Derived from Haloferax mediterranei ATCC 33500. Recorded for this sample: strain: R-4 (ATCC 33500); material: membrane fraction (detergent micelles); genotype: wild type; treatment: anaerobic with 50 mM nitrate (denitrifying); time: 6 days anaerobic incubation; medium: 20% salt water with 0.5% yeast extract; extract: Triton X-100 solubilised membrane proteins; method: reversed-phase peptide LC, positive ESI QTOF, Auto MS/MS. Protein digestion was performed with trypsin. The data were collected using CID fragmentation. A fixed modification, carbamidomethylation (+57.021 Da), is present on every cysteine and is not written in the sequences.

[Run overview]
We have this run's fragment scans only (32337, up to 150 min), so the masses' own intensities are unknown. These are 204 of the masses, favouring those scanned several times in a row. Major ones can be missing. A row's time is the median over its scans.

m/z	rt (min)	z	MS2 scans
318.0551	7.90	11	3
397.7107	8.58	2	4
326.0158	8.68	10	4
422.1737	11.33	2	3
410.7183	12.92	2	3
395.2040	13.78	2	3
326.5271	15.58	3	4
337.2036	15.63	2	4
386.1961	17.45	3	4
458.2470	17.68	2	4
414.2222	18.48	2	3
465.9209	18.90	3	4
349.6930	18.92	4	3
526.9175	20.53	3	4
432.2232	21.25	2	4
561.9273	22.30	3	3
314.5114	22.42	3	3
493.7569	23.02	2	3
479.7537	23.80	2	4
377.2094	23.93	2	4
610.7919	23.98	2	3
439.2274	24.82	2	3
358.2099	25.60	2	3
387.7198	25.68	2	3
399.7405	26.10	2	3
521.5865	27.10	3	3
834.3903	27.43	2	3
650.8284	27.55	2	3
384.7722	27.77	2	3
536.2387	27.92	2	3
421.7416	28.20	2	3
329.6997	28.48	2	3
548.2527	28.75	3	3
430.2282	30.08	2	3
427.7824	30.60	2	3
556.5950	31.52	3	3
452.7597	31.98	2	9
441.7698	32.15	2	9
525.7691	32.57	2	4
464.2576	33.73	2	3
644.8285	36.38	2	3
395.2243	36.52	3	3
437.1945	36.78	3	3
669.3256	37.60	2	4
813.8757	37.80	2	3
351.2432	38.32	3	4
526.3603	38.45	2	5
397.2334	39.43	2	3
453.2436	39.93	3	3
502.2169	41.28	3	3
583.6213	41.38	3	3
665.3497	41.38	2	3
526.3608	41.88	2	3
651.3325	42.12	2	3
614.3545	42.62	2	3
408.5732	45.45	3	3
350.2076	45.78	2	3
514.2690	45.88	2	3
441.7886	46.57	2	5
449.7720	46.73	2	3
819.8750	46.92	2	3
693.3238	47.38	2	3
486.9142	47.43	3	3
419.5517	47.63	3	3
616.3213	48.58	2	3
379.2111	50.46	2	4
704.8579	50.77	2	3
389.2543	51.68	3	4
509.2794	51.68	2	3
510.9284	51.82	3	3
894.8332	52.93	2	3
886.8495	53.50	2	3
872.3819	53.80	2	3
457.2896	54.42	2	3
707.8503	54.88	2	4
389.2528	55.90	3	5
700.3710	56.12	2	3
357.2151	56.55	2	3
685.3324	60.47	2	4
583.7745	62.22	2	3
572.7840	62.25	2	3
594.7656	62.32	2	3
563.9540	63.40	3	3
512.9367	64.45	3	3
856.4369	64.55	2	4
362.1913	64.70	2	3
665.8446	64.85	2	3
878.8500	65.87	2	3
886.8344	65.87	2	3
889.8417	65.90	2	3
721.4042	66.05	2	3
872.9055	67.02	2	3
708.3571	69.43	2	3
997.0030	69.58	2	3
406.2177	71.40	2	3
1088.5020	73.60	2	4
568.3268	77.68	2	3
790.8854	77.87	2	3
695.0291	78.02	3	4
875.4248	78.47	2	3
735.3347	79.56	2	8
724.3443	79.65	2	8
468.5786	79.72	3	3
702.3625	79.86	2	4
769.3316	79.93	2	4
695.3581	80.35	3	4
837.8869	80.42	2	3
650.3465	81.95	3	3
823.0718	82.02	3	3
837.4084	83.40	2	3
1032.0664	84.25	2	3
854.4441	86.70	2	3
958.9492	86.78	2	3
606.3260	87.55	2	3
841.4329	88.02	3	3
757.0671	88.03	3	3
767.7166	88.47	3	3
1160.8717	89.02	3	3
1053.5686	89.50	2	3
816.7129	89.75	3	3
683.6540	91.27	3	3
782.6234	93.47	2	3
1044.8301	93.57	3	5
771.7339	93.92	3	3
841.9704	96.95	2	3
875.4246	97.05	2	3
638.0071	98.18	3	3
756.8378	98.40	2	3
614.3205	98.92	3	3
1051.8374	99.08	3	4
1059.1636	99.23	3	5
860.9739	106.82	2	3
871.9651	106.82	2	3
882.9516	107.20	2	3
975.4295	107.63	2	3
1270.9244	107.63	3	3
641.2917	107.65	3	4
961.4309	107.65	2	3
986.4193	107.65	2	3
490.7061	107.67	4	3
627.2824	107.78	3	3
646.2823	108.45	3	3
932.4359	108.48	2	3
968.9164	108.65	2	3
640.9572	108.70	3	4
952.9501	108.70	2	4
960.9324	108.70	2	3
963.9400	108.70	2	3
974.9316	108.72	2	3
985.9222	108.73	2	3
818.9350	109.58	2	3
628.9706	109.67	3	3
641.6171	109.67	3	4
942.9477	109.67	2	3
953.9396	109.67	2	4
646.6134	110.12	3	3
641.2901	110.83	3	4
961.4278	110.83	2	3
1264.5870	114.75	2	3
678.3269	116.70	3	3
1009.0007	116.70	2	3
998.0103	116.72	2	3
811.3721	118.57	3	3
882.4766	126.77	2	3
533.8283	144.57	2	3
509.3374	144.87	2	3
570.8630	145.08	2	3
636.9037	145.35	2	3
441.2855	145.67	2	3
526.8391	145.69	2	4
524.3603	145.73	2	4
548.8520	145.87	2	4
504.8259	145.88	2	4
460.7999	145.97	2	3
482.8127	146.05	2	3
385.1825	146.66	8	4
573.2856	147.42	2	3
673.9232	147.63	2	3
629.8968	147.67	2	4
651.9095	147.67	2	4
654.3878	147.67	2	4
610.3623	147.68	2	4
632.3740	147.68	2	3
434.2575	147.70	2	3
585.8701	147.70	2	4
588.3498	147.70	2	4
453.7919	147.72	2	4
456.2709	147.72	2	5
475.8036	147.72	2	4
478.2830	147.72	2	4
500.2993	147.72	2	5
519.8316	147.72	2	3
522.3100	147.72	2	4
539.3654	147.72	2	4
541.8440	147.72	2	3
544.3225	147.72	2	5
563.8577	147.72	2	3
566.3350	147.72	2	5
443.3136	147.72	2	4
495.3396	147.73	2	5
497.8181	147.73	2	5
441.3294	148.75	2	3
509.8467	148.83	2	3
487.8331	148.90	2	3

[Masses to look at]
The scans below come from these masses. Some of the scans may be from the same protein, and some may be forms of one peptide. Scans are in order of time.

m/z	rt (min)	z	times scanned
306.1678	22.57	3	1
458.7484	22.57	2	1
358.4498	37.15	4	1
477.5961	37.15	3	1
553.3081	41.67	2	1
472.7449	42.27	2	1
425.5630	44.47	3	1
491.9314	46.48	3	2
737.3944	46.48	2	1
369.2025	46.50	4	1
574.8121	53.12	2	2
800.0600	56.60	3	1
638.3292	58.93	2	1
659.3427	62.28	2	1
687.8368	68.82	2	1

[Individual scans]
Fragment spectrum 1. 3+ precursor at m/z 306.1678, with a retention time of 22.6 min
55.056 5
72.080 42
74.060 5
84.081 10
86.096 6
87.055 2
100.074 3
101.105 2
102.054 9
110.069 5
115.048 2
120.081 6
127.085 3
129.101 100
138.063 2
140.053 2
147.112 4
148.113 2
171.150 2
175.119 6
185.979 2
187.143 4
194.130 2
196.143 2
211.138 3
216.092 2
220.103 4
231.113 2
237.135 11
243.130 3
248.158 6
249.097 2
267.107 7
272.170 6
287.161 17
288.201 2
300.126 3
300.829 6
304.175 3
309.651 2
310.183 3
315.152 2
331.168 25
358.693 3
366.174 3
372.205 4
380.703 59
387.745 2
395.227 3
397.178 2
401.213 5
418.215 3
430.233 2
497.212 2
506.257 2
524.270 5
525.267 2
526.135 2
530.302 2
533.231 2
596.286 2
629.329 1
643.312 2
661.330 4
Best match: GVVHEFTK (99%)
Source protein: Large ribosomal subunit protein eL20 (rplX, I3R0W1)
Fragment ions: 147.112 (y1), 74.060 (y1 2+), 248.158 (y2), 395.227 (y3), 524.270 (y4), 661.330 (y5), 331.168 (y5 2+), 380.703 (y6 2+), 430.233 (y7 2+), 287.161 (y7 3+), 506.257 (y4-H2O), 643.312 (y5-H2O), 129.101 (a2), 237.135 (int(VH)), 249.097 (int(HE-H2O)), 267.107 (int(HE)), 366.174 (int(VHE)), 72.080 (immonium V), 84.081 (immonium K-NH3), 101.105 (immonium K), 102.054 (immonium E), 110.069 (immonium H), 120.081 (immonium F)

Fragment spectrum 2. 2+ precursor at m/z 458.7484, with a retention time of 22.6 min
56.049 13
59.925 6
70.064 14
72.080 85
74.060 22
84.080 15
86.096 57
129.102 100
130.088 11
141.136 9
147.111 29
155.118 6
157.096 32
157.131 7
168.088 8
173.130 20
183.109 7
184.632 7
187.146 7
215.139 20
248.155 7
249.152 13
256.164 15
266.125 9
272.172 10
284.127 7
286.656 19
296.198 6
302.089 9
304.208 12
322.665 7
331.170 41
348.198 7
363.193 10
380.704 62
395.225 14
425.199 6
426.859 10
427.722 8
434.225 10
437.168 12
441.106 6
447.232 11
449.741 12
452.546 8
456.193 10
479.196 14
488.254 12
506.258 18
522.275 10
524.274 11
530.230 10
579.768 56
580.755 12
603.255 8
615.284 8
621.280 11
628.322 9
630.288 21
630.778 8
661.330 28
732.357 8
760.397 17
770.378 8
The same neutral mass as scan 1, in a different charge state and at about the same time. The peaks in common include scan 1's y1, y3, y4, y5, y5 2+ and y6 2+.
Best match: GVVHEFTK (99%)
Source protein: Large ribosomal subunit protein eL20 (rplX, I3R0W1)
Fragment ions: 147.111 (y1), 395.225 (y3), 524.274 (y4), 661.330 (y5), 331.170 (y5 2+), 760.397 (y6), 380.704 (y6 2+), 157.096 (b2), 256.164 (b3), 522.275 (b5), 770.378 (b7), 130.088 (y1-NH3), 506.258 (y4-H2O), 129.102 (a2), 449.741 (precursor-H2O 2+), 72.080 (immonium V), 74.060 (immonium T), 84.080 (immonium K-NH3)

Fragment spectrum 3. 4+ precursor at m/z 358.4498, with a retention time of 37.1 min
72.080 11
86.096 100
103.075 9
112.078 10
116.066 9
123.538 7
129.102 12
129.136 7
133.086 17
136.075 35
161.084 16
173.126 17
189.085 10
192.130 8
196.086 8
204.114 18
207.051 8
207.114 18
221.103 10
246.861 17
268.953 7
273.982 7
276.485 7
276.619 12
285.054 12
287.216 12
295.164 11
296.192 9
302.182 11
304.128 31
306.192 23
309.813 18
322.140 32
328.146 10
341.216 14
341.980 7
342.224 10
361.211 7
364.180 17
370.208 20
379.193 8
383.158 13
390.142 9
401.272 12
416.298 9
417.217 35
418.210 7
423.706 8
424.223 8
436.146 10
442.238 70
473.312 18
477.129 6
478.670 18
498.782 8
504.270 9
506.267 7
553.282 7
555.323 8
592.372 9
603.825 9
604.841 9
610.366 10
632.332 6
Best match: AYSLIGSEHGIKR (99%)
Source protein: Large ribosomal subunit protein eL20 (rplX, I3R0W1)
Fragment ions: 416.298 (y3), 473.312 (y4), 370.208 (y6 2+), 442.238 (y8 2+), 295.164 (y8 3+), 498.782 (y9 2+), 555.323 (y10 2+), 322.140 (b3), 361.211 (y6-H2O 2+), 304.128 (b3-H2O), 417.217 (b4-H2O), 207.114 (a2), 86.096 (immonium L/I), 136.075 (immonium Y)

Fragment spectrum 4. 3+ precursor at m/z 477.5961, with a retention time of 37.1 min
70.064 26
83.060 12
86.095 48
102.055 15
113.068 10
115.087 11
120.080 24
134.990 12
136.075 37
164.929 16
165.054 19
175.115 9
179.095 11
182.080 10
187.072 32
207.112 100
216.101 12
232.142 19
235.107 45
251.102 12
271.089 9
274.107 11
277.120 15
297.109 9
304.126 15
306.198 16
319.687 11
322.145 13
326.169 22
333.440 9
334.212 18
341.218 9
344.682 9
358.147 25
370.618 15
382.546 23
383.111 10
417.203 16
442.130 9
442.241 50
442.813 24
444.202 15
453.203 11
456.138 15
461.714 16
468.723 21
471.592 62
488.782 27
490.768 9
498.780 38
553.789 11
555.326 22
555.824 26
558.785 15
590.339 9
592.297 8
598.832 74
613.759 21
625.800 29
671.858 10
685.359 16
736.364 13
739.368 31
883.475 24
The same neutral mass as scan 3, in a different charge state and at about the same time. Shared peaks include that scan's b3, y8 2+, y9 2+ and y10 2+.
Best match: AYSLIGSEHGIKR (90%)
Source protein: Large ribosomal subunit protein eL20 (rplX, I3R0W1)
Fragment ions: 883.475 (y8), 442.241 (y8 2+), 498.780 (y9 2+), 555.326 (y10 2+), 598.832 (y11 2+), 235.107 (b2), 322.145 (b3), 590.339 (y11-NH3 2+), 671.858 (y12-NH3 2+), 304.126 (b3-H2O), 207.112 (a2), 471.592 (precursor-H2O 3+), 251.102 (int(YS)), 86.095 (immonium L/I), 102.055 (immonium E), 136.075 (immonium Y), 555.824 (y10 2+ iso1)

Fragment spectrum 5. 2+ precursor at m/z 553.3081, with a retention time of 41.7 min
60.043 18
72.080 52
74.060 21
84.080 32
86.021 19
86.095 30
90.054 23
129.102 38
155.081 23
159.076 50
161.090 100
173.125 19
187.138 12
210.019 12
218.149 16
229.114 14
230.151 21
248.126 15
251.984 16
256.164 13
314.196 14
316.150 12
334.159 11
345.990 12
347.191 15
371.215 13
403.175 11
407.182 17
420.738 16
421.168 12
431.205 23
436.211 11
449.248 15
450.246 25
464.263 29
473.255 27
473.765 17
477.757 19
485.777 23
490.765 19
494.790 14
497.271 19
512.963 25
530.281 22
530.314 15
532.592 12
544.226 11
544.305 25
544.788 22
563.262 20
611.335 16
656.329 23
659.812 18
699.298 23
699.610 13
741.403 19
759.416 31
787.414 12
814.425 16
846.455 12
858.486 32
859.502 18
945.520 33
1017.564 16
Best match: TKVTLSEVSAA (99%)
Source protein: Large ribosomal subunit protein eL20 (rplX, I3R0W1)
Fragment ions: 90.054 (y1), 161.090 (y2), 248.126 (y3), 347.191 (y4), 563.262 (y6), 230.151 (b2), 759.416 (b7), 858.486 (b8), 945.520 (b9), 473.255 (b9 2+), 741.403 (b7-H2O), 371.215 (b7-H2O 2+), 420.738 (b8-H2O 2+), 464.263 (b9-H2O 2+), 74.060 (a1), 544.305 (precursor-H2O 2+), 544.788 (precursor-NH3 2+), 316.150 (int(SEV)), 60.043 (immonium S), 72.080 (immonium V), 84.080 (immonium K-NH3), 86.095 (immonium L/I)

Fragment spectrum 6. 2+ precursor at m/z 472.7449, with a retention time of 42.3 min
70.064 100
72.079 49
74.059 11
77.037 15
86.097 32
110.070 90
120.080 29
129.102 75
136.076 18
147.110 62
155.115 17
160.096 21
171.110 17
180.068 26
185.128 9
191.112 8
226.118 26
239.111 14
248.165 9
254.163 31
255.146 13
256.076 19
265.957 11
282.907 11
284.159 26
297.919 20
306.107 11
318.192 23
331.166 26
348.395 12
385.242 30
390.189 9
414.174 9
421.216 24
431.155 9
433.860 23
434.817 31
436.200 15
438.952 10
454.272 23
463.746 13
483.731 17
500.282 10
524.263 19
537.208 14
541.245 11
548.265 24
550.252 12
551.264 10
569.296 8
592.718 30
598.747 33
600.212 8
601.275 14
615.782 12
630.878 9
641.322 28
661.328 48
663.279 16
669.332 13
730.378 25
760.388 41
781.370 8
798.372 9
Against scan 2, the neutral mass is about 27.99 Da heavier. Shared peaks include scan 2's y1, y4, y5, y5 2+ and y6. Moved by the same mass: scan 2's b3 to 284.159, b7 to 798.372.
Best match: [Formyl]-GVVHEFTK (80%)
Source protein: Large ribosomal subunit protein eL20 (rplX, I3R0W1), if the peptide is right
Fragment ions: 147.110 (y1), 248.165 (y2), 524.263 (y4), 661.328 (y5), 331.166 (y5 2+), 760.388 (y6), 284.159 (b3), 421.216 (b4), 550.252 (b5), 798.372 (b7), 129.102 (y1-H2O), 463.746 (precursor-H2O 2+), 414.174 (int(HEF)), 72.079 (immonium V), 74.059 (immonium T), 110.070 (immonium H), 120.080 (immonium F)

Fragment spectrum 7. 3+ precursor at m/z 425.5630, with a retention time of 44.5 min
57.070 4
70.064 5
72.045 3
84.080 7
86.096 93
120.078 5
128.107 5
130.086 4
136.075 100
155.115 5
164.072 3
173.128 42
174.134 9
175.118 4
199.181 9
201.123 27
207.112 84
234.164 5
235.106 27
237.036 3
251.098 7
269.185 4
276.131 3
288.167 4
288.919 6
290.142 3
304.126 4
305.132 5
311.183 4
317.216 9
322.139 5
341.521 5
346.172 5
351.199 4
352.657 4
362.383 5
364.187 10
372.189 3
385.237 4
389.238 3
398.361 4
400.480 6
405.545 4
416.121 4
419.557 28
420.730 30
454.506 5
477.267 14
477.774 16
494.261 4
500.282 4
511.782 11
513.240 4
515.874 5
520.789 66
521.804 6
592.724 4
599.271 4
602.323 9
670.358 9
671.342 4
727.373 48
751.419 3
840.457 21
Compared with scan 4, the neutral mass is about 156.10 Da lighter. The peaks in common include scan 4's b2 and b3. Shifted by that mass, divided by the ion's charge: that scan's y8 to 727.373 (y7 here), y8 2+ to 364.187 (y7 2+ here), y9 2+ to 420.730 (y8 2+ here), y10 2+ to 477.267 (y9 2+ here), y11 2+ to 520.789 (y10 2+ here).
Best match: AYSLIGSEHGIK (99%)
Source protein: Large ribosomal subunit protein eL20 (rplX, I3R0W1)
Fragment ions: 317.216 (y3), 670.358 (y6), 727.373 (y7), 364.187 (y7 2+), 840.457 (y8), 420.730 (y8 2+), 477.267 (y9 2+), 520.789 (y10 2+), 602.323 (y11 2+), 235.106 (b2), 322.139 (b3), 130.086 (y1-NH3), 511.782 (y10-H2O 2+), 304.126 (b3-H2O), 207.112 (a2), 419.557 (precursor-H2O 3+), 173.128 (int(SL-CO)), 201.123 (int(SL)), 84.080 (immonium K-NH3), 86.096 (immonium L/I), 136.075 (immonium Y)

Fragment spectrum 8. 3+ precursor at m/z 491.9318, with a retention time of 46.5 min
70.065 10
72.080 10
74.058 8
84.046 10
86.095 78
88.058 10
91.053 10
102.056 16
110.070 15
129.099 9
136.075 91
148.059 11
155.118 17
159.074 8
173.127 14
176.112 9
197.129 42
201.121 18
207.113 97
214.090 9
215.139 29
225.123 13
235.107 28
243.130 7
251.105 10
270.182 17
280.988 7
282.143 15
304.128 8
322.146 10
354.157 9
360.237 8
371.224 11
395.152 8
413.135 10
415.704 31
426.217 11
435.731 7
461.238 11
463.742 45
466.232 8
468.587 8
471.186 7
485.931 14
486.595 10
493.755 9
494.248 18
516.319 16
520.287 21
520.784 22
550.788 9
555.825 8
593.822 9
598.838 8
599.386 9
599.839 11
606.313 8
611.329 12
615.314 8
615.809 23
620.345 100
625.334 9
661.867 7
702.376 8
Best match: AYSLIGSEHGIK[Carbamyl]R (35%)
Source protein: Large ribosomal subunit protein eL20 (rplX, I3R0W1), if the peptide is right
Fragment ions: 516.319 (y4), 463.742 (y8 2+), 520.287 (y9 2+), 620.345 (y11 2+), 235.107 (b2), 322.146 (b3), 611.329 (y11-H2O 2+), 304.128 (b3-H2O), 207.113 (a2), 485.931 (precursor-H2O 3+), 84.046 (immonium E-H2O), 86.095 (immonium L/I), 102.056 (immonium E), 110.070 (immonium H), 136.075 (immonium Y), 520.784 (y9 2+ iso1)

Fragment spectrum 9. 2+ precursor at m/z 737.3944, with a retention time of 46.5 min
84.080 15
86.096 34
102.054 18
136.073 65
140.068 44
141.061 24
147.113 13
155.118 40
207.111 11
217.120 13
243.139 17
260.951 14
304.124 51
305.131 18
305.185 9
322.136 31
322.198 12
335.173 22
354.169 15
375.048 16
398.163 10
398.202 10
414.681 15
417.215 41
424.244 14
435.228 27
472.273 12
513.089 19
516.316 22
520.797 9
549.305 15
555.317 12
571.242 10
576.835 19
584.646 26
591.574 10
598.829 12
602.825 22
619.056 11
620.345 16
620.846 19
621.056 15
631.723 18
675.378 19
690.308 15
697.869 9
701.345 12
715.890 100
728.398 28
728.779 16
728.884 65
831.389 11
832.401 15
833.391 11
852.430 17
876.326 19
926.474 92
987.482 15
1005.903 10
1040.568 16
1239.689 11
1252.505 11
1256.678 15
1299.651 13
Against scan 3, the neutral mass is about 43.00 Da heavier. Shared peaks include scan 3's b3. Shifted by that mass, divided by the ion's charge: that scan's y4 to 516.316, y10 2+ to 576.835.
Best match: AYSLIGSEHGIK[Carbamyl]R (85%)
Source protein: Large ribosomal subunit protein eL20 (rplX, I3R0W1)
Fragment ions: 516.316 (y4), 926.474 (y8), 576.835 (y10 2+), 1239.689 (y11), 620.345 (y11 2+), 322.136 (b3), 435.228 (b4), 1299.651 (b12), 852.430 (y7-NH3), 304.124 (b3-H2O), 417.215 (b4-H2O), 207.111 (a2), 728.398 (precursor-H2O 2+), 728.884 (precursor-NH3 2+), 86.096 (immonium L/I), 102.054 (immonium E), 136.073 (immonium Y), 620.846 (y11 2+ iso1)

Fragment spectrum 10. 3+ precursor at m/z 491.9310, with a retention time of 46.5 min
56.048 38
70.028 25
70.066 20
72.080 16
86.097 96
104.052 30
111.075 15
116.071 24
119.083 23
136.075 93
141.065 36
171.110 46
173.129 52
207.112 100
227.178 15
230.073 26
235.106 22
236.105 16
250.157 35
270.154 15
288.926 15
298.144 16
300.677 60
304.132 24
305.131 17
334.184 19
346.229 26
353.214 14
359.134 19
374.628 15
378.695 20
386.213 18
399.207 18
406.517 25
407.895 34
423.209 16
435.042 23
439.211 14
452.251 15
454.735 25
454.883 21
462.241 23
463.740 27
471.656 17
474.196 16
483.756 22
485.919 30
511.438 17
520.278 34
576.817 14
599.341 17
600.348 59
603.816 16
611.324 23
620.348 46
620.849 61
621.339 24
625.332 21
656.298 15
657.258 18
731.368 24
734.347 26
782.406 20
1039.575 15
Best match: none found

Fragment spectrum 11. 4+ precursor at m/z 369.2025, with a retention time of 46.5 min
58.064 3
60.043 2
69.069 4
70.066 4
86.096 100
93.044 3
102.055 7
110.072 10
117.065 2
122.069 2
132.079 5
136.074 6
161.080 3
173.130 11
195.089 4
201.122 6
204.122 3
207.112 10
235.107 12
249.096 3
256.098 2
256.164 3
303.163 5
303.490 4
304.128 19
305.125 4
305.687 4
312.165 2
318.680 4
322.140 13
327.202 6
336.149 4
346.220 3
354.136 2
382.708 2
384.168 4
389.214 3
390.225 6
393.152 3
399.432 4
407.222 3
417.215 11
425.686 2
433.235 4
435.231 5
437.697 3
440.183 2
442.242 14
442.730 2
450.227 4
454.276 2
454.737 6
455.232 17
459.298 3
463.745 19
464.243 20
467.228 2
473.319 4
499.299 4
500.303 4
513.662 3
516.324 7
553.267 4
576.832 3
The same neutral mass as scan 9, in a different charge state and at about the same time. The peaks in common include scan 9's b3, b4, y4 and y10 2+.
Best match: AYSLIGSEHGIK[Carbamyl]R (90%)
Source protein: Large ribosomal subunit protein eL20 (rplX, I3R0W1)
Fragment ions: 346.220 (y2), 459.298 (y3), 516.324 (y4), 327.202 (y5 2+), 463.745 (y8 2+), 576.832 (y10 2+), 235.107 (b2), 322.140 (b3), 435.231 (b4), 499.299 (y4-NH3), 318.680 (y5-NH3 2+), 382.708 (y6-H2O 2+), 454.737 (y8-H2O 2+), 455.232 (y8-NH3 2+), 304.128 (b3-H2O), 417.215 (b4-H2O), 207.112 (a2), 173.130 (int(SL-CO)), 195.089 (int(HG)), 201.122 (int(SL)), 60.043 (immonium S), 86.096 (immonium L/I), 102.055 (immonium E), 110.072 (immonium H), 136.074 (immonium Y), 464.243 (y8 2+ iso1)

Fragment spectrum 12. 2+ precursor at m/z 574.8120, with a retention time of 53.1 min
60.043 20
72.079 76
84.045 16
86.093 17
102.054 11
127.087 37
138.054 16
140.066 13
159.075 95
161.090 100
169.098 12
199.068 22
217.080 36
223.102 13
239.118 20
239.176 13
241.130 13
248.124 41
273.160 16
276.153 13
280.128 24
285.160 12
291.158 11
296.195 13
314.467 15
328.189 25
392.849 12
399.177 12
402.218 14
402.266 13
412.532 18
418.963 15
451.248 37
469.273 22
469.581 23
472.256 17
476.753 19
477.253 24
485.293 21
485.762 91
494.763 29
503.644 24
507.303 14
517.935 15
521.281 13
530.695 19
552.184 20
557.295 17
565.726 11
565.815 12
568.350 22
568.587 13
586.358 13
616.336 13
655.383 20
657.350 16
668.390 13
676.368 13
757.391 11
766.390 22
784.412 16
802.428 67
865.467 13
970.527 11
Against scan 5, the neutral mass is about 43.01 Da heavier. Shared peaks include that scan's y2 and y3. Shifted by that mass, divided by the ion's charge: scan 5's b2 to 273.160, b7 to 802.428, b9 2+ to 494.763.
Best match: TK[Carbamyl]VTLSEVSAA (80%)
Source protein: Large ribosomal subunit protein eL20 (rplX, I3R0W1), if the peptide is right
Fragment ions: 161.090 (y2), 248.124 (y3), 273.160 (b2), 586.358 (b5), 802.428 (b7), 451.248 (b8 2+), 494.763 (b9 2+), 568.350 (b5-H2O), 655.383 (b6-H2O), 328.189 (b6-H2O 2+), 784.412 (b7-H2O), 970.527 (b9-H2O), 485.762 (b9-H2O 2+), 521.281 (b10-H2O 2+), 565.815 (precursor-H2O 2+), 60.043 (immonium S), 72.079 (immonium V), 84.045 (immonium E-H2O), 102.054 (immonium E)

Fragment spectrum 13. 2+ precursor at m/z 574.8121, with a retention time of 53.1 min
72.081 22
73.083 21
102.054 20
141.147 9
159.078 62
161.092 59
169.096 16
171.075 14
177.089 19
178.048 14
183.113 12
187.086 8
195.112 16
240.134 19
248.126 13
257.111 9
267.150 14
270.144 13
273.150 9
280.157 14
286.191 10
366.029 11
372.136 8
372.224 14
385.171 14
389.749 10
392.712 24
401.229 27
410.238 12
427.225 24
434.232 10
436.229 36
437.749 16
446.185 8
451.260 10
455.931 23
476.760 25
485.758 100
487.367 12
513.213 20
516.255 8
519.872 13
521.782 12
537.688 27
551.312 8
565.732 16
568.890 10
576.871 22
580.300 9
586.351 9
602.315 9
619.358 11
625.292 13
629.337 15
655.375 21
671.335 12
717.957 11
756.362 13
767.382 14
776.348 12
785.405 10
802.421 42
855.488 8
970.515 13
Relative to scan 5, the neutral mass is about 43.01 Da heavier. Recurring here: scan 5's y2 and y3. Moved by the same mass: that scan's b7 to 802.421.
Best match: TK[Carbamyl]VTLSEVSAA (75%) or [Carbamyl]-TKVTLSEVSAA (15%)
Source protein: Large ribosomal subunit protein eL20 (rplX, I3R0W1)
Fragment ions, taking the likeliest candidate: 161.092 (y2), 248.126 (y3), 372.224 (b3), 586.351 (b5), 802.421 (b7), 451.260 (b8 2+), 655.375 (b6-H2O), 785.405 (b7-NH3), 392.712 (b7-H2O 2+), 970.515 (b9-H2O), 485.758 (b9-H2O 2+), 521.782 (b10-NH3 2+), 72.081 (immonium V), 102.054 (immonium E)

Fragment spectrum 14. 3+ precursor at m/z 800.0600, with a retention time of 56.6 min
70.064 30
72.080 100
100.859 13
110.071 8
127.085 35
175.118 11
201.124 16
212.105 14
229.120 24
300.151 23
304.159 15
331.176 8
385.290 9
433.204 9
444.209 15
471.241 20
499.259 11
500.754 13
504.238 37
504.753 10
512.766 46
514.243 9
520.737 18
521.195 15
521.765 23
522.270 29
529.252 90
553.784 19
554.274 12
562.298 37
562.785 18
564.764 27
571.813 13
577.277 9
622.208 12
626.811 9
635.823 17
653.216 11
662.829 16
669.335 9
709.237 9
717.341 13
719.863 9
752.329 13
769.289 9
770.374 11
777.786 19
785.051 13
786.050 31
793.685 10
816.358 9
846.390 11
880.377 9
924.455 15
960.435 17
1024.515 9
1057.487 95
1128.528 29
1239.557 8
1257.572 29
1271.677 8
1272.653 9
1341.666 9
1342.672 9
Best match: GVVHEFTK[Carbamyl]TVEAPNENVAEER (90%)
Source protein: Large ribosomal subunit protein eL20 (rplX, I3R0W1)
Fragment ions: 175.118 (y1), 304.159 (y2), 433.204 (y3), 504.238 (y4), 717.341 (y6), 846.390 (y7), 960.435 (y8), 1057.487 (y9), 529.252 (y9 2+), 1128.528 (y10), 564.764 (y10 2+), 1257.572 (y11), 522.270 (b5), 669.335 (b6), 770.374 (b7), 471.241 (b8 2+), 521.765 (b9 2+), 635.823 (b11 2+), 1341.666 (b12), 719.863 (b13 2+), 520.737 (y9-NH3 2+), 1239.557 (y11-H2O), 924.455 (b8-NH3), 1024.515 (b9-H2O), 512.766 (b9-H2O 2+), 562.298 (b10-H2O 2+), 562.785 (b10-NH3 2+), 626.811 (b11-H2O 2+), 662.829 (b12-NH3 2+), 201.124 (int(TV)), 300.151 (int(VEA)), 70.064 (immonium P), 72.080 (immonium V), 110.071 (immonium H), 1342.672 (b12 iso1)

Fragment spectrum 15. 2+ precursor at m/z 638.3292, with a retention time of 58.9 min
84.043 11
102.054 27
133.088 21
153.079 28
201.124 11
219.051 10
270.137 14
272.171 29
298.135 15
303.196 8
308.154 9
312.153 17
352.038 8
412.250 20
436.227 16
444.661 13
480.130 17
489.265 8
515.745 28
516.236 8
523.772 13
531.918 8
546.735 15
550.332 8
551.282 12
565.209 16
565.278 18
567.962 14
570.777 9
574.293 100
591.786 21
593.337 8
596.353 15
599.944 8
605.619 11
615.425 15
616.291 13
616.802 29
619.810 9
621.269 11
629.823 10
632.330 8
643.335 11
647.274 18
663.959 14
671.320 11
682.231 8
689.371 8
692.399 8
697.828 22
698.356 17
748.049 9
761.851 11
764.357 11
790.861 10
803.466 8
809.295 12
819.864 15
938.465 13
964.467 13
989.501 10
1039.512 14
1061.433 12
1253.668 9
Best match: unassigned

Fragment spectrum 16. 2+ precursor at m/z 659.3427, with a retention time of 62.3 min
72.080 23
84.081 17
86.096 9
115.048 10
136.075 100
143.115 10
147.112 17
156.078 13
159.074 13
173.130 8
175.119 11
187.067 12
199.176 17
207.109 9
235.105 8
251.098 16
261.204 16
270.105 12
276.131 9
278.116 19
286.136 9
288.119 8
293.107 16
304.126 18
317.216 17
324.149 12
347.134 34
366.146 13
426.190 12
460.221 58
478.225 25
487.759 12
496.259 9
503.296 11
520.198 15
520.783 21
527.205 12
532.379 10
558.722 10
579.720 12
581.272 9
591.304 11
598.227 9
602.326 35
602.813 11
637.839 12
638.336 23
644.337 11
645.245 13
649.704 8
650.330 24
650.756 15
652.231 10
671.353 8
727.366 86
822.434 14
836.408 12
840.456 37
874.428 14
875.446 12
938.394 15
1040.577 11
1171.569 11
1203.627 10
Compared with scan 7, this peptide measures about 43.00 Da heavier. The peaks in common include that scan's y3, y7, y8, y10 2+ and y11 2+. Moved by the same mass: that scan's b2 to 278.116.
Best match: [Carbamyl]-AYSLIGSEHGIK (85%)
Source protein: Large ribosomal subunit protein eL20 (rplX, I3R0W1)
Fragment ions: 147.112 (y1), 317.216 (y3), 727.366 (y7), 840.456 (y8), 1040.577 (y10), 520.783 (y10 2+), 1203.627 (y11), 602.326 (y11 2+), 115.048 (b1), 278.116 (b2), 478.225 (b4), 591.304 (b5), 1171.569 (b11), 822.434 (y8-H2O), 347.134 (b3-H2O), 460.221 (b4-H2O), 650.330 (precursor-H2O 2+), 84.081 (immonium K-NH3), 86.096 (immonium L/I), 136.075 (immonium Y)

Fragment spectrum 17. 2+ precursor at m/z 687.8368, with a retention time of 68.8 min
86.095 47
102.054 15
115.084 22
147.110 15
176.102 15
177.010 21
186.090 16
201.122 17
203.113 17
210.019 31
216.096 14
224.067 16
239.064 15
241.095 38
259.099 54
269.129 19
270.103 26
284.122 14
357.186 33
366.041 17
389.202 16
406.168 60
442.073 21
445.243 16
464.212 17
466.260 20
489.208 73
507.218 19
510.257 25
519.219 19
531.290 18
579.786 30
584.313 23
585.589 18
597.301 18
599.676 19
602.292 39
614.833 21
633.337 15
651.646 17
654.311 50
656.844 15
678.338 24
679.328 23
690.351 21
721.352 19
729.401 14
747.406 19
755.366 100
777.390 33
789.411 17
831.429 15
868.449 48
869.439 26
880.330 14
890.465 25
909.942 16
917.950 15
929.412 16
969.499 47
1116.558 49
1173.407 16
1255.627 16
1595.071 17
Best match: [Carbamyl]-SQFTITGSFTSR (90%)
Source protein: Large ribosomal subunit protein eL20 (rplX, I3R0W1)
Fragment ions: 597.301 (y5), 654.311 (y6), 755.366 (y7), 868.449 (y8), 969.499 (y9), 1116.558 (y10), 259.099 (b2), 406.168 (b3), 507.218 (b4), 721.352 (b6), 241.095 (b2-H2O), 489.208 (b4-H2O), 602.292 (b5-H2O), 679.328 (precursor-NH3 2+), 86.095 (immonium L/I)

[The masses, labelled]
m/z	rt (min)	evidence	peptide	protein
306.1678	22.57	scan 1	GVVHEFTK	rplX
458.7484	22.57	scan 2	GVVHEFTK	rplX
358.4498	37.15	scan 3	AYSLIGSEHGIKR	rplX
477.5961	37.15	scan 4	AYSLIGSEHGIKR	rplX
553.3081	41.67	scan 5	TKVTLSEVSAA	rplX
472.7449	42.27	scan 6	[Formyl]-GVVHEFTK (uncertain)	rplX, if the peptide is right
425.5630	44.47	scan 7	AYSLIGSEHGIK	rplX
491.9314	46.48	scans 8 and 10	AYSLIGSEHGIK[Carbamyl]R (only a guess)	rplX, if the peptide is right
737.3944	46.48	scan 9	AYSLIGSEHGIK[Carbamyl]R	rplX
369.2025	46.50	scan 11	AYSLIGSEHGIK[Carbamyl]R	rplX
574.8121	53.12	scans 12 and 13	TK[Carbamyl]VTLSEVSAA (uncertain)	rplX, if the peptide is right
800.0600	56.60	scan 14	GVVHEFTK[Carbamyl]TVEAPNENVAEER	rplX
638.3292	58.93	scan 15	unknown	-
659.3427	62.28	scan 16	[Carbamyl]-AYSLIGSEHGIK	rplX
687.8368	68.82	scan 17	[Carbamyl]-SQFTITGSFTSR	rplX

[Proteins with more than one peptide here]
- Scans 1, 2, 3, 4, 5, 7, 9, 11, 13, 14, 16 and 17: 6 peptides of Large ribosomal subunit protein eL20 (rplX, I3R0W1). These scans cover residues 2-58 of its 58 residues. Scans 6, 8 and 12 may belong here too.